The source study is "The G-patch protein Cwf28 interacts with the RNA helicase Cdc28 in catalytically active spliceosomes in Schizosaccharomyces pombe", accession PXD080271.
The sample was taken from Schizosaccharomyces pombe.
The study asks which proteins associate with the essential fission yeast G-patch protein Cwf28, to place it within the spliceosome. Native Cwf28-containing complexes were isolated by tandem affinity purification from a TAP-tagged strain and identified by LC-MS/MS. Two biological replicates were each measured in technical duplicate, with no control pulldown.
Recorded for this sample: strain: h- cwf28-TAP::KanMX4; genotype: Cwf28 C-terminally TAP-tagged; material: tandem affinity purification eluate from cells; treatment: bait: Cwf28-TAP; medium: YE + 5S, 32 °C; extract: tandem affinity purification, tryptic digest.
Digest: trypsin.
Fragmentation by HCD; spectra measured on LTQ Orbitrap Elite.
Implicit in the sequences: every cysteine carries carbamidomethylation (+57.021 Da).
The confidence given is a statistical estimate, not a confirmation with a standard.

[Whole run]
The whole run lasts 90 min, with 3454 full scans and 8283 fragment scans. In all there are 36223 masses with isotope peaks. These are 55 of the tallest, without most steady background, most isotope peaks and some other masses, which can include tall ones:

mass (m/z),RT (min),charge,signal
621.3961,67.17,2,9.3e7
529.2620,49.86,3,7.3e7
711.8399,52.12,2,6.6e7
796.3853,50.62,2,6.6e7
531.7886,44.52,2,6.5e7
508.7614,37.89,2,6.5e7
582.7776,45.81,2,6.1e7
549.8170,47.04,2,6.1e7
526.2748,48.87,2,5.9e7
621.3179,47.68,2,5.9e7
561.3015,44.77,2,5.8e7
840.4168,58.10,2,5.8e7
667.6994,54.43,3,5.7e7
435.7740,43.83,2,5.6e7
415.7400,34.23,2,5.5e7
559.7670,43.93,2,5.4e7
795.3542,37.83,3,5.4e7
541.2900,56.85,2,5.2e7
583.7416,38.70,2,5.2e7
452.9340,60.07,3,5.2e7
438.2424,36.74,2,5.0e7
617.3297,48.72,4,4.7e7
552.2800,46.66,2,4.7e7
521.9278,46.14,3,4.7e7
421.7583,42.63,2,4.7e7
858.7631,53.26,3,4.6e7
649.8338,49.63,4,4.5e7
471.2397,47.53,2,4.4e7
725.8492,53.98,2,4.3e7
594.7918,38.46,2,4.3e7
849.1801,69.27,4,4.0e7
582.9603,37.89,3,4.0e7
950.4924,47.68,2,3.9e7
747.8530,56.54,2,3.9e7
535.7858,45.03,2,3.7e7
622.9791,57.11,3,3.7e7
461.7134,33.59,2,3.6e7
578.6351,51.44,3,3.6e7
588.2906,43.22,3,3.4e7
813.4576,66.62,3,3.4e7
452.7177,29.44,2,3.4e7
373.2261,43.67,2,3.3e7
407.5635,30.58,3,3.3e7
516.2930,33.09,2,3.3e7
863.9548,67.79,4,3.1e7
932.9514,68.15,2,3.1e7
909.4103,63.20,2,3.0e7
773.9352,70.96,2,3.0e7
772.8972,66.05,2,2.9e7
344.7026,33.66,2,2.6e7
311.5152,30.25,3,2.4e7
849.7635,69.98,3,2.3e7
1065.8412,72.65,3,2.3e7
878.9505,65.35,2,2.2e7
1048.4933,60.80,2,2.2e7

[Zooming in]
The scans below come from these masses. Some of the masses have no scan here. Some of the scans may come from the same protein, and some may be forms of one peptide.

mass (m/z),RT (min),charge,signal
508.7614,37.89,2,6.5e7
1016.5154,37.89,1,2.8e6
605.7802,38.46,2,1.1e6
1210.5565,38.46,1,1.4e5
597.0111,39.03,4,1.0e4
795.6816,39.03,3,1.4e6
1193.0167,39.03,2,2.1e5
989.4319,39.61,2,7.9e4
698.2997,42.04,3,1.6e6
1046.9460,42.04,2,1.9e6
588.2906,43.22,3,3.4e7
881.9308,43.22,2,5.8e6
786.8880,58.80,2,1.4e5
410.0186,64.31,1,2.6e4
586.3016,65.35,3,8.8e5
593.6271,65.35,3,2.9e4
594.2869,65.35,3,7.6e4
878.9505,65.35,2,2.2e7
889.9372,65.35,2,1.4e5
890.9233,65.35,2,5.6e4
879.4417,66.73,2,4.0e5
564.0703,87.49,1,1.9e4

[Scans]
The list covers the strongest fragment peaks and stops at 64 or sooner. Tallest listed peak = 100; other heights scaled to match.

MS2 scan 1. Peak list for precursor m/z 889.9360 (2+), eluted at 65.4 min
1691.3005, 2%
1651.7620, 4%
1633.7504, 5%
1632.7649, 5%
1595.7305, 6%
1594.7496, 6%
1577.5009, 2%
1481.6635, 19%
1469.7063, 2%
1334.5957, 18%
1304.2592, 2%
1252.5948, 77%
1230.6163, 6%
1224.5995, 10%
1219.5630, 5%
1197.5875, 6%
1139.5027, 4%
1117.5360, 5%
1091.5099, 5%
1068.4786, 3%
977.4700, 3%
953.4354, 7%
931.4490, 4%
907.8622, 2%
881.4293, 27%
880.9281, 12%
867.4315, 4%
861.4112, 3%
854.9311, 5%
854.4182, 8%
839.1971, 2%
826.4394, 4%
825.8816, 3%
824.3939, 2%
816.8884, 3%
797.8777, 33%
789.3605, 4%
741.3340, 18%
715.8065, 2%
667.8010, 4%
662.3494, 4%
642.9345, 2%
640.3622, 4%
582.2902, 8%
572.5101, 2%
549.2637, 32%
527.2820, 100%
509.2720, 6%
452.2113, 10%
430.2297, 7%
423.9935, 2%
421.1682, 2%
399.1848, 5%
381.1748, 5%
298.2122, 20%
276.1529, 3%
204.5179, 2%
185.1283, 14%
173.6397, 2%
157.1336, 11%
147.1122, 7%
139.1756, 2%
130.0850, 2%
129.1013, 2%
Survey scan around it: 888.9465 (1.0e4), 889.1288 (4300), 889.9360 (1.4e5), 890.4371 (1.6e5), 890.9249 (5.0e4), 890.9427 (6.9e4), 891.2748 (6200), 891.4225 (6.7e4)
Leading candidate: ALLFDQNEWLPPGEK plus a sodium ion in place of a proton (+21.982 Da), site not determined (0.90)
From: Pre-mRNA-splicing factor ATP-dependent RNA helicase-like protein cdc28 (cdc28, Q10752)
Identified fragments:
1691.3005, 2% (none)
1651.7620, 4% (none)
1633.7504, 5% (none)
1632.7649, 5% (b14+)
1595.7305, 6% (none)
1594.7496, 6% (y13+)
1577.5009, 2% (none)
1481.6635, 19% (y12+)
1469.7063, 2% (none)
1334.5957, 18% (y11+)
1304.2592, 2% (none)
1252.5948, 77% (b10+)
1230.6163, 6% (none)
1224.5995, 10% (a10+)
1219.5630, 5% (y10+)
1197.5875, 6% (none)
1139.5027, 4% (b9+)
1117.5360, 5% (none)
1091.5099, 5% (y9+)
1068.4786, 3% (none)
977.4700, 3% (y8+)
953.4354, 7% (b8+)
931.4490, 4% (none)
907.8622, 2% (none)
881.4293, 27% (precursor-NH3++)
880.9281, 12% (precursor-H2O++)
867.4315, 4% (none)
861.4112, 3% (none)
854.9311, 5% (none)
854.4182, 8% (y14++)
839.1971, 2% (none)
826.4394, 4% (y7+)
825.8816, 3% (none)
824.3939, 2% (none)
816.8884, 3% (none)
797.8777, 33% (y13++)
789.3605, 4% (y13-NH3++)
741.3340, 18% (y12++)
715.8065, 2% (none)
667.8010, 4% (y11++)
662.3494, 4% (none)
642.9345, 2% (none)
640.3622, 4% (y6+)
582.2902, 8% (none)
572.5101, 2% (none)
549.2637, 32% (none)
527.2820, 100% (y5+)
509.2720, 6% (y5-H2O+)
452.2113, 10% (none)
430.2297, 7% (y4+)
423.9935, 2% (none)
421.1682, 2% (none)
399.1848, 5% (none)
381.1748, 5% (int. PPGE)
298.2122, 20% (b3+)
276.1529, 3% (y2+)
204.5179, 2% (none)
185.1283, 14% (b2+)
173.6397, 2% (none)
157.1336, 11% (a2+)
147.1122, 7% (y1+)
139.1756, 2% (none)
130.0850, 2% (y1-NH3+)
129.1013, 2% (y1-H2O+)

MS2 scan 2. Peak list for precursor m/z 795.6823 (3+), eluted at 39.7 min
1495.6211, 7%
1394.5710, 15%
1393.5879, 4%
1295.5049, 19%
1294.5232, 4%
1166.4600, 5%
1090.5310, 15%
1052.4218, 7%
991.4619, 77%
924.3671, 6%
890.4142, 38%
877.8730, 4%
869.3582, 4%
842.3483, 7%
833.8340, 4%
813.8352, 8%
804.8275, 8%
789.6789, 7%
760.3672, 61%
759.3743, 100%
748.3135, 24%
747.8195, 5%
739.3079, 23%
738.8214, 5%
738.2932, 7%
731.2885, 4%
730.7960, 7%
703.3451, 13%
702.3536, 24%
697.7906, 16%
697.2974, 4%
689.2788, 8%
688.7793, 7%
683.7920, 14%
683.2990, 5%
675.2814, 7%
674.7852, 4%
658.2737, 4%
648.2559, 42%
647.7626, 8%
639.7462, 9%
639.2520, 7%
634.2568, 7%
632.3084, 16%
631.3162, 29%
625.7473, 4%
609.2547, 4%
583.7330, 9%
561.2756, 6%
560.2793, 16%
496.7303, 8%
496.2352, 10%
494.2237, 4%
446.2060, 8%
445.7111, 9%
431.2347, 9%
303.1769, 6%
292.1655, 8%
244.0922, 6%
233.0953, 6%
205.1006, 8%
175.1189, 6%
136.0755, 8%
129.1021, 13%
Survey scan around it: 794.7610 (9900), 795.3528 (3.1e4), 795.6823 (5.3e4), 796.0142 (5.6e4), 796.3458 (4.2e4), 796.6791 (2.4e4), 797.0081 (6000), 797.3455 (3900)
Leading candidate: YKDSN[Deamidated]EGEQNEVTMGAAEQQR (0.98)
From: Pre-mRNA-splicing factor ATP-dependent RNA helicase-like protein cdc28 (cdc28, Q10752)
Identified fragments:
1495.6211, 7% (b13+)
1394.5710, 15% (b12+)
1393.5879, 4% (none)
1295.5049, 19% (b11+)
1294.5232, 4% (none)
1166.4600, 5% (b10+)
1090.5310, 15% (y10+)
1052.4218, 7% (b9+)
991.4619, 77% (y9+)
924.3671, 6% (b8+)
890.4142, 38% (y8+)
877.8730, 4% (none)
869.3582, 4% (none)
842.3483, 7% (b15++)
833.8340, 4% (b15-NH3++)
813.8352, 8% (b14++)
804.8275, 8% (b14-H2O++)
789.6789, 7% (precursor-H2O+++)
760.3672, 61% (none)
759.3743, 100% (y7+)
748.3135, 24% (b13++)
747.8195, 5% (none)
739.3079, 23% (b13-H2O++)
738.8214, 5% (none)
738.2932, 7% (b6+)
731.2885, 4% (none)
730.7960, 7% (none)
703.3451, 13% (none)
702.3536, 24% (y6+)
697.7906, 16% (b12++)
697.2974, 4% (none)
689.2788, 8% (b12-NH3++)
688.7793, 7% (b12-H2O++)
683.7920, 14% (none)
683.2990, 5% (none)
675.2814, 7% (none)
674.7852, 4% (none)
658.2737, 4% (none)
648.2559, 42% (b11++)
647.7626, 8% (none)
639.7462, 9% (b11-NH3++)
639.2520, 7% (b11-H2O++)
634.2568, 7% (none)
632.3084, 16% (none)
631.3162, 29% (y5+)
625.7473, 4% (none)
609.2547, 4% (b5+)
583.7330, 9% (b10++)
561.2756, 6% (none)
560.2793, 16% (y4+)
496.7303, 8% (none)
496.2352, 10% (y9++)
494.2237, 4% (b4+)
446.2060, 8% (none)
445.7111, 9% (y8++)
431.2347, 9% (y3+)
303.1769, 6% (y2+)
292.1655, 8% (b2+)
244.0922, 6% (int. NE)
233.0953, 6% (int. TM)
205.1006, 8% (int. TM-CO)
175.1189, 6% (y1+)
136.0755, 8% (imm Y)
129.1021, 13% (none)

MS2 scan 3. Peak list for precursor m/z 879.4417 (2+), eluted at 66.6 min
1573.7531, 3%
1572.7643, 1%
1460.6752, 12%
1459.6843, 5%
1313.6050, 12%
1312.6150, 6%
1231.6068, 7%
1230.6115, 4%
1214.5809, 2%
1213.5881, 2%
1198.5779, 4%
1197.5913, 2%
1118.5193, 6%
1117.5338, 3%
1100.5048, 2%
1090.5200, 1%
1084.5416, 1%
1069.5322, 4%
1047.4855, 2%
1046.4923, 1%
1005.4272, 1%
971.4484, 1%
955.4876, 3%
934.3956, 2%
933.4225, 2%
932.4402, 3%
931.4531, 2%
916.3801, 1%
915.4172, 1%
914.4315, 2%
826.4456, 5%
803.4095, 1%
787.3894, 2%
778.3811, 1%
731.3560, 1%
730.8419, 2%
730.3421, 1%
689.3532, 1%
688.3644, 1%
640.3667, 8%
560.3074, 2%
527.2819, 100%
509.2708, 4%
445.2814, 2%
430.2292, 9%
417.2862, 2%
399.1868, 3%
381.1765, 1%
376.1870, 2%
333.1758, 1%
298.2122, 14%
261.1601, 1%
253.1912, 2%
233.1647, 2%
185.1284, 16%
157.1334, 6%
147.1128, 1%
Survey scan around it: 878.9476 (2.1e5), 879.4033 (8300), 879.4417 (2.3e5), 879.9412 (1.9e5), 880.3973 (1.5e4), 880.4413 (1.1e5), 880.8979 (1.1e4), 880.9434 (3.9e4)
Compared with scan 1, the neutral mass is about 20.99 Da lighter. The peaks in common include scan 1's b2+, b3+, y1+, y4+, y5+, y6+ and y7+. Moved by the same mass: scan 1's b8+ to 932.4402, b9+ to 1118.5193, b10+ to 1231.6068, y10+ to 1198.5779, y11+ to 1313.6050.
Leading candidate: ALLFDQ[Deamidated]NEWLPPGEK (0.98)
From: Pre-mRNA-splicing factor ATP-dependent RNA helicase-like protein cdc28 (cdc28, Q10752)
Identified fragments:
1573.7531, 3% (y13+)
1572.7643, 1% (none)
1460.6752, 12% (y12+)
1459.6843, 5% (none)
1313.6050, 12% (y11+)
1312.6150, 6% (none)
1231.6068, 7% (b10+)
1230.6115, 4% (none)
1214.5809, 2% (b10-NH3+)
1213.5881, 2% (b10-H2O+)
1198.5779, 4% (y10+)
1197.5913, 2% (none)
1118.5193, 6% (b9+)
1117.5338, 3% (none)
1100.5048, 2% (b9-H2O+)
1090.5200, 1% (a9+)
1084.5416, 1% (none)
1069.5322, 4% (y9+)
1047.4855, 2% (none)
1046.4923, 1% (none)
1005.4272, 1% (none)
971.4484, 1% (none)
955.4876, 3% (y8+)
934.3956, 2% (none)
933.4225, 2% (none)
932.4402, 3% (b8+)
931.4531, 2% (none)
916.3801, 1% (none)
915.4172, 1% (b8-NH3+)
914.4315, 2% (b8-H2O+)
826.4456, 5% (y7+)
803.4095, 1% (none)
787.3894, 2% (y13++)
778.3811, 1% (y13-H2O++)
731.3560, 1% (none)
730.8419, 2% (y12++)
730.3421, 1% (none)
689.3532, 1% (b6+)
688.3644, 1% (none)
640.3667, 8% (y6+)
560.3074, 2% (b5+)
527.2819, 100% (y5+)
509.2708, 4% (y5-H2O+)
445.2814, 2% (b4+)
430.2292, 9% (y4+)
417.2862, 2% (a4+)
399.1868, 3% (none)
381.1765, 1% (int. PPGE)
376.1870, 2% (int. LFD)
333.1758, 1% (y3+)
298.2122, 14% (b3+)
261.1601, 1% (int. LF)
253.1912, 2% (none)
233.1647, 2% (int. LF-CO)
185.1284, 16% (b2+)
157.1334, 6% (a2+)
147.1128, 1% (y1+)

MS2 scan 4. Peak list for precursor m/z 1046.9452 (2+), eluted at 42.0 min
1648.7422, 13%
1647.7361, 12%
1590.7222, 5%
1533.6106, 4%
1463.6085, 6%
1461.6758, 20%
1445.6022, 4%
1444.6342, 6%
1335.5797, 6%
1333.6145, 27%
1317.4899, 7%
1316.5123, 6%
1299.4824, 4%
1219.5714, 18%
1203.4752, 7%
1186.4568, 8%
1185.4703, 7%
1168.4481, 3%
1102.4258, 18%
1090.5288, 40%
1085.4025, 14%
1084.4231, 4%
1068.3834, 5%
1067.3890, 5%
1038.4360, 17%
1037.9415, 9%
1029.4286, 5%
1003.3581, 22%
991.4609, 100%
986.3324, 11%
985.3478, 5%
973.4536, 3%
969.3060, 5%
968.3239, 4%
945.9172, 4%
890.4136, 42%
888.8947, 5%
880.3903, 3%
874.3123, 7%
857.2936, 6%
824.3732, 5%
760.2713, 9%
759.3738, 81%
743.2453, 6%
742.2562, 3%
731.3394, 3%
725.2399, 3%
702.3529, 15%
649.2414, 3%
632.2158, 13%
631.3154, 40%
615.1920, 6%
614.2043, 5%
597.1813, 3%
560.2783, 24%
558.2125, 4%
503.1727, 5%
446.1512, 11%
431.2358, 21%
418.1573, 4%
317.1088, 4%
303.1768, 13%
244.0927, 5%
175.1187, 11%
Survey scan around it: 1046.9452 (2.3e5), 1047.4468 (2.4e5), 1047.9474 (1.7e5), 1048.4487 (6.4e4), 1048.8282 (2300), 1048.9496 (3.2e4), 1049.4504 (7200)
Relative to scan 2, the neutral mass is about 292.15 Da lighter. Shared peaks include that scan's y3+, y4+, y5+, y6+, y7+, y8+, y9+ and y10+. Shifted by that mass: scan 2's b5+ to 317.1088 (b3+ here), b6+ to 446.1512 (b4+ here), b8+ to 632.2158 (b6+ here), b9+ to 760.2713 (b7+ here), b10+ to 874.3123 (b8+ here).
Leading candidate: DSNEGEQNEVTMGAAEQQR (0.99)
From: Pre-mRNA-splicing factor ATP-dependent RNA helicase-like protein cdc28 (cdc28, Q10752)
Identified fragments:
1648.7422, 13% (y15+ isotope)
1647.7361, 12% (y15+)
1590.7222, 5% (y14+)
1533.6106, 4% (b15+)
1463.6085, 6% (none)
1461.6758, 20% (y13+)
1445.6022, 4% (none)
1444.6342, 6% (y13-NH3+)
1335.5797, 6% (none)
1333.6145, 27% (y12+)
1317.4899, 7% (b12-NH3+)
1316.5123, 6% (b12-H2O+)
1299.4824, 4% (none)
1219.5714, 18% (y11+)
1203.4752, 7% (b11+)
1186.4568, 8% (b11-NH3+)
1185.4703, 7% (b11-H2O+)
1168.4481, 3% (none)
1102.4258, 18% (b10+)
1090.5288, 40% (y10+)
1085.4025, 14% (b10-NH3+)
1084.4231, 4% (b10-H2O+)
1068.3834, 5% (none)
1067.3890, 5% (none)
1038.4360, 17% (precursor-NH3++)
1037.9415, 9% (precursor-H2O++)
1029.4286, 5% (none)
1003.3581, 22% (b9+)
991.4609, 100% (y9+)
986.3324, 11% (b9-NH3+)
985.3478, 5% (b9-H2O+)
973.4536, 3% (y9-H2O+)
969.3060, 5% (none)
968.3239, 4% (none)
945.9172, 4% (y17++)
890.4136, 42% (y8+)
888.8947, 5% (y16++)
880.3903, 3% (none)
874.3123, 7% (b8+)
857.2936, 6% (b8-NH3+)
824.3732, 5% (y15++)
760.2713, 9% (b7+)
759.3738, 81% (y7+)
743.2453, 6% (b7-NH3+)
742.2562, 3% (b7-H2O+)
731.3394, 3% (y13++)
725.2399, 3% (none)
702.3529, 15% (y6+)
649.2414, 3% (none)
632.2158, 13% (b6+)
631.3154, 40% (y5+)
615.1920, 6% (b6-NH3+)
614.2043, 5% (b6-H2O+)
597.1813, 3% (none)
560.2783, 24% (y4+)
558.2125, 4% (none)
503.1727, 5% (b5+)
446.1512, 11% (b4+)
431.2358, 21% (y3+)
418.1573, 4% (a4+)
317.1088, 4% (b3+)
303.1768, 13% (y2+)
244.0927, 5% (int. NE)
175.1187, 11% (y1+)

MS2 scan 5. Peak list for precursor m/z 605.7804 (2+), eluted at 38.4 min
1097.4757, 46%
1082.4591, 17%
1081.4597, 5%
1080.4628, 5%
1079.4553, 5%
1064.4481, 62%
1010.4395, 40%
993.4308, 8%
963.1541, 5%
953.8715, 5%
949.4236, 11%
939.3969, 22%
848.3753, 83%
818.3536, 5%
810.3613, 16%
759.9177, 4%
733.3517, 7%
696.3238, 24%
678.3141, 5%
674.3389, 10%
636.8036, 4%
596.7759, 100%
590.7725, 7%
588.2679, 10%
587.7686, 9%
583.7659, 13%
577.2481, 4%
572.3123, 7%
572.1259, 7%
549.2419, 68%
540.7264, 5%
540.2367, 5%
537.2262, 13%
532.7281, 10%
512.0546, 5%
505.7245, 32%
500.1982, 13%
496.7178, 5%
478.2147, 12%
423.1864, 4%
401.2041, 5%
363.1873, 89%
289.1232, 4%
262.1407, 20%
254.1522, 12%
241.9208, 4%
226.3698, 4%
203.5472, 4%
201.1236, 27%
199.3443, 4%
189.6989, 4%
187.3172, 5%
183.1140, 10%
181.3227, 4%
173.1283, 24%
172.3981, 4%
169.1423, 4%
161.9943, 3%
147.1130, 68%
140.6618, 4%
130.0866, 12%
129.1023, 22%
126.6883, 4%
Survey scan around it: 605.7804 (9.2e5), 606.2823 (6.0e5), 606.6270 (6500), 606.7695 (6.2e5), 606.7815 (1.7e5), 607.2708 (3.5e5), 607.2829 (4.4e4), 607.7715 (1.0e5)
Leading candidate: LSAENPVDTDK with a sodium ion in place of a proton (+21.982 Da); the site is not settled (0.90)
From: Pre-mRNA-splicing factor ATP-dependent RNA helicase-like protein cdc28 (cdc28, Q10752)
Identified fragments:
1097.4757, 46% (y10+)
1082.4591, 17% (none)
1081.4597, 5% (y10-H2O+ 2nd isotope)
1080.4628, 5% (y10-H2O+ isotope)
1079.4553, 5% (y10-H2O+)
1064.4481, 62% (b10+)
1010.4395, 40% (y9+)
993.4308, 8% (none)
963.1541, 5% (none)
953.8715, 5% (none)
949.4236, 11% (b9+)
939.3969, 22% (y8+)
848.3753, 83% (b8+)
818.3536, 5% (none)
810.3613, 16% (none)
759.9177, 4% (none)
733.3517, 7% (b7+)
696.3238, 24% (none)
678.3141, 5% (none)
674.3389, 10% (y6+)
636.8036, 4% (none)
596.7759, 100% (precursor-H2O++)
590.7725, 7% (none)
588.2679, 10% (none)
587.7686, 9% (none)
583.7659, 13% (none)
577.2481, 4% (none)
572.3123, 7% (none)
572.1259, 7% (none)
549.2419, 68% (y10++)
540.7264, 5% (y10-NH3++)
540.2367, 5% (y10-H2O++)
537.2262, 13% (b5+)
532.7281, 10% (none)
512.0546, 5% (none)
505.7245, 32% (y9++)
500.1982, 13% (none)
496.7178, 5% (y9-H2O++)
478.2147, 12% (y4+)
423.1864, 4% (b4+)
401.2041, 5% (none)
363.1873, 89% (y3+)
289.1232, 4% (none)
262.1407, 20% (y2+)
254.1522, 12% (b3-H2O+)
241.9208, 4% (none)
226.3698, 4% (none)
203.5472, 4% (none)
201.1236, 27% (b2+)
199.3443, 4% (none)
189.6989, 4% (none)
187.3172, 5% (none)
183.1140, 10% (b2-H2O+)
181.3227, 4% (none)
173.1283, 24% (a2+)
172.3981, 4% (none)
169.1423, 4% (none)
161.9943, 3% (none)
147.1130, 68% (y1+)
140.6618, 4% (none)
130.0866, 12% (y1-NH3+)
129.1023, 22% (y1-H2O+)
126.6883, 4% (none)

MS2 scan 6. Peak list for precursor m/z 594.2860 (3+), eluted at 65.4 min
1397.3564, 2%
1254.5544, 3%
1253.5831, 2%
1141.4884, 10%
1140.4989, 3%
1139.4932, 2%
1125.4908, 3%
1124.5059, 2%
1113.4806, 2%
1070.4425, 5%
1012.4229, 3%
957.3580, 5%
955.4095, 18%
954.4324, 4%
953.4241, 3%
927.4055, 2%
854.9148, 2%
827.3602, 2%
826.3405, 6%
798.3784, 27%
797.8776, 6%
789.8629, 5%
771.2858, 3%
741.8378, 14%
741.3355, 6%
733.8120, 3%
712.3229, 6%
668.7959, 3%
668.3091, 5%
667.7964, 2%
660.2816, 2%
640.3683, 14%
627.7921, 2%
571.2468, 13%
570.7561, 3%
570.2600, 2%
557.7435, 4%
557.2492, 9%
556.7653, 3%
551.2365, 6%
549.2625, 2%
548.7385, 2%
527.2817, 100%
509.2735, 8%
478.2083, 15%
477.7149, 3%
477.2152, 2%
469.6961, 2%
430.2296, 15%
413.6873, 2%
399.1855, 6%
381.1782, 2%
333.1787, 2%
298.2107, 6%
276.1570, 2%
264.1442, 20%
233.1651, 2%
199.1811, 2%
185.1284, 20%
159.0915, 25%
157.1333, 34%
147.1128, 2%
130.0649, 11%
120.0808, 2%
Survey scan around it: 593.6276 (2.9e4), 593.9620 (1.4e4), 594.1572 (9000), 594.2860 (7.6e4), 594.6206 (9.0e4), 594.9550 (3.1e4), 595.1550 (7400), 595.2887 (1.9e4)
Relative to scan 1, the neutral mass is about 1.98 Da heavier. The peaks in common include that scan's b2+, b3+, y1+, y2+, y4+, y5+ and y6+. Shifted by that mass, divided by the ion's charge: that scan's b8+ to 955.4095, b9+ to 1141.4884, y11++ to 668.7959.
Leading candidate: ALLFDQNEWLPPGEK + an aluminium ion in place of three protons (+23.958 Da) (site open) (0.90)
From: Pre-mRNA-splicing factor ATP-dependent RNA helicase-like protein cdc28 (cdc28, Q10752)
Identified fragments:
1397.3564, 2% (none)
1254.5544, 3% (none)
1253.5831, 2% (none)
1141.4884, 10% (b9+)
1140.4989, 3% (none)
1139.4932, 2% (none)
1125.4908, 3% (none)
1124.5059, 2% (none)
1113.4806, 2% (none)
1070.4425, 5% (none)
1012.4229, 3% (none)
957.3580, 5% (none)
955.4095, 18% (b8+)
954.4324, 4% (none)
953.4241, 3% (none)
927.4055, 2% (none)
854.9148, 2% (none)
827.3602, 2% (none)
826.3405, 6% (none)
798.3784, 27% (none)
797.8776, 6% (none)
789.8629, 5% (y13-H2O++)
771.2858, 3% (none)
741.8378, 14% (none)
741.3355, 6% (none)
733.8120, 3% (y12-NH3++)
712.3229, 6% (b6+)
668.7959, 3% (y11++)
668.3091, 5% (none)
667.7964, 2% (none)
660.2816, 2% (y11-NH3++)
640.3683, 14% (y6+)
627.7921, 2% (none)
571.2468, 13% (none)
570.7561, 3% (none)
570.2600, 2% (none)
557.7435, 4% (none)
557.2492, 9% (none)
556.7653, 3% (none)
551.2365, 6% (none)
549.2625, 2% (none)
548.7385, 2% (none)
527.2817, 100% (y5+)
509.2735, 8% (y5-H2O+)
478.2083, 15% (none)
477.7149, 3% (none)
477.2152, 2% (none)
469.6961, 2% (none)
430.2296, 15% (y4+)
413.6873, 2% (none)
399.1855, 6% (none)
381.1782, 2% (int. PPGE)
333.1787, 2% (y3+)
298.2107, 6% (b3+)
276.1570, 2% (y2+)
264.1442, 20% (y5++)
233.1651, 2% (none)
199.1811, 2% (none)
185.1284, 20% (b2+)
159.0915, 25% (imm W)
157.1333, 34% (a2+)
147.1128, 2% (y1+)
130.0649, 11% (none)
120.0808, 2% (imm F)

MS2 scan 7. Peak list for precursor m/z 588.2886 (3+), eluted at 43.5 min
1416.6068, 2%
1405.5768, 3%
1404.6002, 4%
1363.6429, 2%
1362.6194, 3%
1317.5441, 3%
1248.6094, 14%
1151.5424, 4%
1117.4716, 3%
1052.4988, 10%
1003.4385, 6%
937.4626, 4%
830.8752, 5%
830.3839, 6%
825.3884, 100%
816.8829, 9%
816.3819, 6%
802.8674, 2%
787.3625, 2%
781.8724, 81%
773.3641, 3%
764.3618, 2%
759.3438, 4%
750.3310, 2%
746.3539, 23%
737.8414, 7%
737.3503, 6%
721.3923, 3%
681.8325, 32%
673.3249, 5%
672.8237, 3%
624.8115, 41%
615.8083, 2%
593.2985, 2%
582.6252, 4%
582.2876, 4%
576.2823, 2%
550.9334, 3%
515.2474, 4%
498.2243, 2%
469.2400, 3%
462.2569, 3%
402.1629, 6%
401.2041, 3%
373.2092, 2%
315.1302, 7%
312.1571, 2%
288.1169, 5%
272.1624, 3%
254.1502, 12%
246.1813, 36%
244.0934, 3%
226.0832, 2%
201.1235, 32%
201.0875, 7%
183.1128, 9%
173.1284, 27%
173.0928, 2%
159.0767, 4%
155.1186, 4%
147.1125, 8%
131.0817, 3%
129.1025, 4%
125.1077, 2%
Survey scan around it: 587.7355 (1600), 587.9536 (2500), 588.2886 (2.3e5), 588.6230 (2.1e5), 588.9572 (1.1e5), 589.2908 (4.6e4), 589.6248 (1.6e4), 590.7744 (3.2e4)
Relative to scan 5, this peptide measures about 552.30 Da heavier. Recurring here: scan 5's b2+ and y1+. Moved by the same mass, divided by the ion's charge: scan 5's y9++ to 781.8724 (y14++ here), y10++ to 825.3884 (y15++ here).
Leading candidate: LSAENPVDTDKMTDVK (0.99)
From: Pre-mRNA-splicing factor ATP-dependent RNA helicase-like protein cdc28 (cdc28, Q10752)
Identified fragments:
1416.6068, 2% (none)
1405.5768, 3% (none)
1404.6002, 4% (none)
1363.6429, 2% (none)
1362.6194, 3% (none)
1317.5441, 3% (none)
1248.6094, 14% (y11+)
1151.5424, 4% (none)
1117.4716, 3% (none)
1052.4988, 10% (y9+)
1003.4385, 6% (none)
937.4626, 4% (y8+)
830.8752, 5% (none)
830.3839, 6% (none)
825.3884, 100% (y15++)
816.8829, 9% (y15-NH3++)
816.3819, 6% (y15-H2O++)
802.8674, 2% (none)
787.3625, 2% (none)
781.8724, 81% (y14++)
773.3641, 3% (y14-NH3++)
764.3618, 2% (none)
759.3438, 4% (b14++)
750.3310, 2% (b14-H2O++)
746.3539, 23% (y13++)
737.8414, 7% (y13-NH3++)
737.3503, 6% (y13-H2O++)
721.3923, 3% (y6+)
681.8325, 32% (y12++)
673.3249, 5% (y12-NH3++)
672.8237, 3% (y12-H2O++)
624.8115, 41% (y11++)
615.8083, 2% (y11-H2O++)
593.2985, 2% (y5+)
582.6252, 4% (precursor-H2O+++ isotope)
582.2876, 4% (precursor-H2O+++)
576.2823, 2% (y10++)
550.9334, 3% (none)
515.2474, 4% (b5+)
498.2243, 2% (b5-NH3+)
469.2400, 3% (y8++)
462.2569, 3% (y4+)
402.1629, 6% (int. SAEN)
401.2041, 3% (b4+)
373.2092, 2% (a4+)
315.1302, 7% (int. AEN)
312.1571, 2% (int. PVD)
288.1169, 5% (int. SAE)
272.1624, 3% (b3+)
254.1502, 12% (b3-H2O+)
246.1813, 36% (y2+)
244.0934, 3% (int. EN)
226.0832, 2% (int. EN-H2O)
201.1235, 32% (b2+)
201.0875, 7% (int. AE)
183.1128, 9% (b2-H2O+)
173.1284, 27% (a2+)
173.0928, 2% (int. AE-CO)
159.0767, 4% (int. SA)
155.1186, 4% (none)
147.1125, 8% (y1+)
131.0817, 3% (int. SA-CO)
129.1025, 4% (y1-H2O+)
125.1077, 2% (none)

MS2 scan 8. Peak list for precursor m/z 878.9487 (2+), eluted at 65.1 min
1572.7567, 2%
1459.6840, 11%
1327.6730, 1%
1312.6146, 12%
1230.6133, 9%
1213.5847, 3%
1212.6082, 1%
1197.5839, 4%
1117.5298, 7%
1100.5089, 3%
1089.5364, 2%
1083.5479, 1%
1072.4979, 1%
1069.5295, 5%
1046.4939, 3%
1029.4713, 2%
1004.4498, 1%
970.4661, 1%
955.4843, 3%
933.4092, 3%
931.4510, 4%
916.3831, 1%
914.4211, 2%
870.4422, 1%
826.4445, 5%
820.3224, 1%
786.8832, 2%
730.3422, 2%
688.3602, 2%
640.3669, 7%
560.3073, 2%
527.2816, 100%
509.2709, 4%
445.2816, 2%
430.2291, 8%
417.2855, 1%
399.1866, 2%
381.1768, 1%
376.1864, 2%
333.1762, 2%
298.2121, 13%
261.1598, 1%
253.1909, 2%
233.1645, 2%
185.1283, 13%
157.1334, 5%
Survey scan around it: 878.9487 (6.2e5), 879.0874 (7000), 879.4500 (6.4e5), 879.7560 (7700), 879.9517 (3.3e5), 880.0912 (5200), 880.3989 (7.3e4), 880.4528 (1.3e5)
Against scan 3, the neutral mass is about 0.99 Da lighter. Recurring here: that scan's b5+, y3+, y4+, y5+, y6+, y7+, y8+ and y9+. Shifted by that mass: that scan's b6+ to 688.3602, b8+ to 931.4510, b9+ to 1117.5298, b10+ to 1230.6133, y10+ to 1197.5839.
Leading candidate: ALLFDQNEWLPPGEK (0.99)
From: Pre-mRNA-splicing factor ATP-dependent RNA helicase-like protein cdc28 (cdc28, Q10752)
Identified fragments:
1572.7567, 2% (y13+)
1459.6840, 11% (y12+)
1327.6730, 1% (b11+)
1312.6146, 12% (y11+)
1230.6133, 9% (b10+)
1213.5847, 3% (b10-NH3+)
1212.6082, 1% (b10-H2O+)
1197.5839, 4% (y10+)
1117.5298, 7% (b9+)
1100.5089, 3% (b9-NH3+)
1089.5364, 2% (a9+)
1083.5479, 1% (none)
1072.4979, 1% (none)
1069.5295, 5% (y9+)
1046.4939, 3% (none)
1029.4713, 2% (none)
1004.4498, 1% (none)
970.4661, 1% (none)
955.4843, 3% (y8+)
933.4092, 3% (none)
931.4510, 4% (b8+)
916.3831, 1% (none)
914.4211, 2% (b8-NH3+)
870.4422, 1% (precursor-NH3++)
826.4445, 5% (y7+)
820.3224, 1% (none)
786.8832, 2% (y13++)
730.3422, 2% (y12++)
688.3602, 2% (b6+)
640.3669, 7% (y6+)
560.3073, 2% (b5+)
527.2816, 100% (y5+)
509.2709, 4% (y5-H2O+)
445.2816, 2% (b4+)
430.2291, 8% (y4+)
417.2855, 1% (a4+)
399.1866, 2% (none)
381.1768, 1% (int. PPGE)
376.1864, 2% (int. LFD)
333.1762, 2% (y3+)
298.2121, 13% (b3+)
261.1598, 1% (int. LF)
253.1909, 2% (none)
233.1645, 2% (int. LF-CO)
185.1283, 13% (b2+)
157.1334, 5% (a2+)

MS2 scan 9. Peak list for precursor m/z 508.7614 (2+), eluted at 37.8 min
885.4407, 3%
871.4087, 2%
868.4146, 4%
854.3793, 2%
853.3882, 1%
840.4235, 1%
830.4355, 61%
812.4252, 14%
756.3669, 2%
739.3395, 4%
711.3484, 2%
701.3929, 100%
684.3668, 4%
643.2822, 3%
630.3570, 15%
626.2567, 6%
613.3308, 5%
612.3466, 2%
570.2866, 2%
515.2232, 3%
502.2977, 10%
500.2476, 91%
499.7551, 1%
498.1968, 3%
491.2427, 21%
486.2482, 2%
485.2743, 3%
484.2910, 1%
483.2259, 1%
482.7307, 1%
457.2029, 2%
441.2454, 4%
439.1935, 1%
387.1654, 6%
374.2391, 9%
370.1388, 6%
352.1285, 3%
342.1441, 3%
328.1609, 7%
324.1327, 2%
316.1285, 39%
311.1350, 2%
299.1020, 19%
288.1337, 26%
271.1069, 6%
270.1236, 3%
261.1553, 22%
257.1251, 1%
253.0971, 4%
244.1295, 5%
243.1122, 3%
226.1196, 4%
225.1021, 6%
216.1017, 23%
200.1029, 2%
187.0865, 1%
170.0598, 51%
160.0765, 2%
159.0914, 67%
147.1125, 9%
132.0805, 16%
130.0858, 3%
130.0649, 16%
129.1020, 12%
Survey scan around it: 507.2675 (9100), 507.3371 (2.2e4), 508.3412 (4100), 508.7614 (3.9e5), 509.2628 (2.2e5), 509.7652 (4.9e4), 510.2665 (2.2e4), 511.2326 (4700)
Leading candidate: WEAQQINK (0.99)
From: Pre-mRNA-splicing factor ATP-dependent RNA helicase-like protein cdc28 (cdc28, Q10752)
Identified fragments:
885.4407, 3% (none)
871.4087, 2% (none)
868.4146, 4% (none)
854.3793, 2% (none)
853.3882, 1% (b7-NH3+)
840.4235, 1% (none)
830.4355, 61% (y7+)
812.4252, 14% (y7-H2O+)
756.3669, 2% (b6+)
739.3395, 4% (b6-NH3+)
711.3484, 2% (none)
701.3929, 100% (y6+)
684.3668, 4% (y6-NH3+)
643.2822, 3% (b5+)
630.3570, 15% (y5+)
626.2567, 6% (b5-NH3+)
613.3308, 5% (y5-NH3+)
612.3466, 2% (none)
570.2866, 2% (none)
515.2232, 3% (b4+)
502.2977, 10% (y4+)
500.2476, 91% (precursor-NH3++)
499.7551, 1% (precursor-H2O++)
498.1968, 3% (b4-NH3+)
491.2427, 21% (none)
486.2482, 2% (none)
485.2743, 3% (y4-NH3+)
484.2910, 1% (none)
483.2259, 1% (none)
482.7307, 1% (none)
457.2029, 2% (int. EAQQ)
441.2454, 4% (int. AQQI)
439.1935, 1% (none)
387.1654, 6% (b3+)
374.2391, 9% (y3+)
370.1388, 6% (none)
352.1285, 3% (none)
342.1441, 3% (none)
328.1609, 7% (int. AQQ)
324.1327, 2% (none)
316.1285, 39% (b2+)
311.1350, 2% (none)
299.1020, 19% (none)
288.1337, 26% (a2+)
271.1069, 6% (none)
270.1236, 3% (none)
261.1553, 22% (y2+)
257.1251, 1% (int. QQ)
253.0971, 4% (none)
244.1295, 5% (y2-NH3+)
243.1122, 3% (none)
226.1196, 4% (none)
225.1021, 6% (none)
216.1017, 23% (none)
200.1029, 2% (int. AQ)
187.0865, 1% (none)
170.0598, 51% (none)
160.0765, 2% (none)
159.0914, 67% (imm W)
147.1125, 9% (y1+)
132.0805, 16% (none)
130.0858, 3% (y1-NH3+)
130.0649, 16% (none)
129.1020, 12% (y1-H2O+)

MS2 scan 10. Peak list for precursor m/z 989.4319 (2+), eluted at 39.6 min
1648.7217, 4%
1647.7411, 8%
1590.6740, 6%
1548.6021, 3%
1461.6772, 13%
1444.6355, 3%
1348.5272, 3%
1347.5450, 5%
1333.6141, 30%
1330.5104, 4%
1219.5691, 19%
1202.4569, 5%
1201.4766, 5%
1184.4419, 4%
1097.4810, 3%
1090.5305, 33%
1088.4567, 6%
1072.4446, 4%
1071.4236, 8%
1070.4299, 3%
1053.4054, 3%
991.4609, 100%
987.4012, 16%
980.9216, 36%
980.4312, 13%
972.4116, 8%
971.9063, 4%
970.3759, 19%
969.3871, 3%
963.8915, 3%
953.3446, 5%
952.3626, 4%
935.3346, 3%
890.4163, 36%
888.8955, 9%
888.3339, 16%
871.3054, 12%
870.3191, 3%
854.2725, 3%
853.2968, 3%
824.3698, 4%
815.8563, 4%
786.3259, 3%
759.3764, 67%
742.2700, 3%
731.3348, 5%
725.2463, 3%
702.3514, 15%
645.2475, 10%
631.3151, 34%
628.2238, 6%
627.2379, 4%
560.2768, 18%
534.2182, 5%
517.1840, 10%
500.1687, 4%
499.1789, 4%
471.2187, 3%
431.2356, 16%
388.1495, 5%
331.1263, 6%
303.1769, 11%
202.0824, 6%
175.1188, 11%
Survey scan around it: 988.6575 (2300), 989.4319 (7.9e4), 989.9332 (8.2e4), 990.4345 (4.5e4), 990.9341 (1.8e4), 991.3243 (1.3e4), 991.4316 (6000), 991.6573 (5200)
Relative to scan 4, the neutral mass is about 115.03 Da lighter. The peaks in common include that scan's y10+, y11+, y12+, y13+, y13++, y15+, y15++ and y16++. Shifted by that mass: that scan's b3+ to 202.0824 (b2+ here), b4+ to 331.1263 (b3+ here), b5+ to 388.1495 (b4+ here), b6+ to 517.1840 (b5+ here), b7+ to 645.2475 (b6+ here).
Leading candidate: SNEGEQNEVTMGAAEQQR (0.99)
From: Pre-mRNA-splicing factor ATP-dependent RNA helicase-like protein cdc28 (cdc28, Q10752)
Identified fragments:
1648.7217, 4% (none)
1647.7411, 8% (y15+)
1590.6740, 6% (none)
1548.6021, 3% (none)
1461.6772, 13% (y13+)
1444.6355, 3% (y13-NH3+)
1348.5272, 3% (none)
1347.5450, 5% (b13+)
1333.6141, 30% (y12+)
1330.5104, 4% (b13-NH3+)
1219.5691, 19% (y11+)
1202.4569, 5% (b11-NH3+)
1201.4766, 5% (b11-H2O+)
1184.4419, 4% (none)
1097.4810, 3% (none)
1090.5305, 33% (y10+)
1088.4567, 6% (b10+)
1072.4446, 4% (none)
1071.4236, 8% (b10-NH3+)
1070.4299, 3% (b10-H2O+)
1053.4054, 3% (none)
991.4609, 100% (y9+)
987.4012, 16% (b9+)
980.9216, 36% (precursor-NH3++)
980.4312, 13% (precursor-H2O++)
972.4116, 8% (none)
971.9063, 4% (none)
970.3759, 19% (b9-NH3+)
969.3871, 3% (b9-H2O+)
963.8915, 3% (none)
953.3446, 5% (none)
952.3626, 4% (none)
935.3346, 3% (none)
890.4163, 36% (y8+)
888.8955, 9% (y16++)
888.3339, 16% (b8+)
871.3054, 12% (b8-NH3+)
870.3191, 3% (b8-H2O+)
854.2725, 3% (none)
853.2968, 3% (none)
824.3698, 4% (y15++)
815.8563, 4% (y15-NH3++)
786.3259, 3% (none)
759.3764, 67% (y7+)
742.2700, 3% (b7-NH3+)
731.3348, 5% (y13++)
725.2463, 3% (none)
702.3514, 15% (y6+)
645.2475, 10% (b6+)
631.3151, 34% (y5+)
628.2238, 6% (b6-NH3+)
627.2379, 4% (b6-H2O+)
560.2768, 18% (y4+)
534.2182, 5% (none)
517.1840, 10% (b5+)
500.1687, 4% (b5-NH3+)
499.1789, 4% (b5-H2O+)
471.2187, 3% (int. QNEV)
431.2356, 16% (y3+)
388.1495, 5% (b4+)
331.1263, 6% (b3+)
303.1769, 11% (y2+)
202.0824, 6% (b2+)
175.1188, 11% (y1+)

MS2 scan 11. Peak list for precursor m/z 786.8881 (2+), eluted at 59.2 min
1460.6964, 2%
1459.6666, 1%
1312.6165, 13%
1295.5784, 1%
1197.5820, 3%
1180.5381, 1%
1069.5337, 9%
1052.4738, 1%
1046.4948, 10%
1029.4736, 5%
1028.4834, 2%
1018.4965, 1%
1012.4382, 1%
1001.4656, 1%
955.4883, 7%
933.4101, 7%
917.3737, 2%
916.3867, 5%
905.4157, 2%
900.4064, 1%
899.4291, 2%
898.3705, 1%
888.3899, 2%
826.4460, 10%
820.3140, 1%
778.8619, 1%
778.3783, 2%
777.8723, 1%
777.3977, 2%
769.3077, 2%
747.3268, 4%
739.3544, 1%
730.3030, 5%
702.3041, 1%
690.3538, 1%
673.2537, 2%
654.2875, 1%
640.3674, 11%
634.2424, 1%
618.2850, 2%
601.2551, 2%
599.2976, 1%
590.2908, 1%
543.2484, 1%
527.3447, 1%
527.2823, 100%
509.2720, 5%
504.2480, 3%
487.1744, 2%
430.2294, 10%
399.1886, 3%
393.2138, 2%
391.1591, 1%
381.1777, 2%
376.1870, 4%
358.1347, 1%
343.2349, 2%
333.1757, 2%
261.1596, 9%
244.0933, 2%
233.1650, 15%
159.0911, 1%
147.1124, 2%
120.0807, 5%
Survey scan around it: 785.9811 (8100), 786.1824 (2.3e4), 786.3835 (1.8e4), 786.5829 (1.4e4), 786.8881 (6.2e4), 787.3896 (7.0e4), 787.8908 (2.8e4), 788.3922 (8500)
Relative to scan 8, this peptide measures about 184.12 Da lighter. Recurring here: that scan's y4+, y5+, y6+, y7+, y8+, y9+, y10+ and y11+. Shifted by that mass: that scan's b4+ to 261.1596 (b2+ here), b5+ to 376.1870 (b3+ here), b6+ to 504.2480 (b4+ here), b8+ to 747.3268 (b6+ here), b9+ to 933.4101 (b7+ here).
Leading candidate: LFDQNEWLPPGEK (0.99)
From: Pre-mRNA-splicing factor ATP-dependent RNA helicase-like protein cdc28 (cdc28, Q10752)
Identified fragments:
1460.6964, 2% (none)
1459.6666, 1% (none)
1312.6165, 13% (y11+)
1295.5784, 1% (y11-NH3+)
1197.5820, 3% (y10+)
1180.5381, 1% (none)
1069.5337, 9% (y9+)
1052.4738, 1% (none)
1046.4948, 10% (b8+)
1029.4736, 5% (b8-NH3+)
1028.4834, 2% (b8-H2O+)
1018.4965, 1% (a8+)
1012.4382, 1% (none)
1001.4656, 1% (none)
955.4883, 7% (y8+)
933.4101, 7% (b7+)
917.3737, 2% (none)
916.3867, 5% (b7-NH3+)
905.4157, 2% (a7+)
900.4064, 1% (none)
899.4291, 2% (none)
898.3705, 1% (none)
888.3899, 2% (none)
826.4460, 10% (y7+)
820.3140, 1% (none)
778.8619, 1% (none)
778.3783, 2% (precursor-NH3++)
777.8723, 1% (none)
777.3977, 2% (none)
769.3077, 2% (none)
747.3268, 4% (b6+)
739.3544, 1% (none)
730.3030, 5% (b6-NH3+)
702.3041, 1% (none)
690.3538, 1% (none)
673.2537, 2% (none)
654.2875, 1% (none)
640.3674, 11% (y6+)
634.2424, 1% (none)
618.2850, 2% (b5+)
601.2551, 2% (none)
599.2976, 1% (y10++)
590.2908, 1% (y10-H2O++)
543.2484, 1% (none)
527.3447, 1% (none)
527.2823, 100% (y5+)
509.2720, 5% (y5-H2O+)
504.2480, 3% (b4+)
487.1744, 2% (int. DQNE)
430.2294, 10% (y4+)
399.1886, 3% (none)
393.2138, 2% (none)
391.1591, 1% (int. FDQ)
381.1777, 2% (int. PPGE)
376.1870, 4% (b3+)
358.1347, 1% (int. DQN)
343.2349, 2% (none)
333.1757, 2% (y3+)
261.1596, 9% (b2+)
244.0933, 2% (int. DQ)
233.1650, 15% (a2+)
159.0911, 1% (imm W)
147.1124, 2% (y1+)
120.0807, 5% (imm F)

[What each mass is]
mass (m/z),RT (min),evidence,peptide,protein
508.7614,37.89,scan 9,WEAQQINK,cdc28
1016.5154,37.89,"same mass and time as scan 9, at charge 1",WEAQQINK,cdc28
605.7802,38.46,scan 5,LSAENPVDTDK with a sodium ion in place of a proton (+21.982 Da) (unlocalised),cdc28
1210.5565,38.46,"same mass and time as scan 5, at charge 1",LSAENPVDTDK + a sodium ion in place of a proton (+21.982 Da) (site open),cdc28
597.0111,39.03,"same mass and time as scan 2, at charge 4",YKDSN[Deamidated]EGEQNEVTMGAAEQQR,cdc28
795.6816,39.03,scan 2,YKDSN[Deamidated]EGEQNEVTMGAAEQQR,cdc28
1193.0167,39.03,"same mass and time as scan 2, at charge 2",YKDSN[Deamidated]EGEQNEVTMGAAEQQR,cdc28
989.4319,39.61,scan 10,SNEGEQNEVTMGAAEQQR,cdc28
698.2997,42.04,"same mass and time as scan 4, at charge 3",DSNEGEQNEVTMGAAEQQR,cdc28
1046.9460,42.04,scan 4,DSNEGEQNEVTMGAAEQQR,cdc28
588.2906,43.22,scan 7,LSAENPVDTDKMTDVK,cdc28
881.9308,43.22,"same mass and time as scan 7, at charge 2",LSAENPVDTDKMTDVK,cdc28
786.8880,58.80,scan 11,LFDQNEWLPPGEK,cdc28
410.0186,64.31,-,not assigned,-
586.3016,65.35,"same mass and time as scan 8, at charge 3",ALLFDQNEWLPPGEK,cdc28
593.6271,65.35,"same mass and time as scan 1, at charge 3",ALLFDQNEWLPPGEK with a sodium ion in place of a proton (+21.982 Da) (unlocalised),cdc28
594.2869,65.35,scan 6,"ALLFDQNEWLPPGEK and an aluminium ion in place of three protons (+23.958 Da), position not fixed by the fragments",cdc28
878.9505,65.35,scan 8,ALLFDQNEWLPPGEK,cdc28
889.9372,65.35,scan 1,ALLFDQNEWLPPGEK with a sodium ion in place of a proton (+21.982 Da); the site is not settled,cdc28
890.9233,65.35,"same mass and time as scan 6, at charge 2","ALLFDQNEWLPPGEK plus an aluminium ion in place of three protons (+23.958 Da), site not determined",cdc28
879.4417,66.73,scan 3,ALLFDQ[Deamidated]NEWLPPGEK,cdc28
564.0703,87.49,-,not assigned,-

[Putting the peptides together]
- Scans 1, 2, 3, 4, 5, 6, 7, 8, 9, 10 and 11: 8 peptides of Pre-mRNA-splicing factor ATP-dependent RNA helicase-like protein cdc28 (cdc28, Q10752). These scans cover residues 328-371 and 391-406 of its 1055 residues.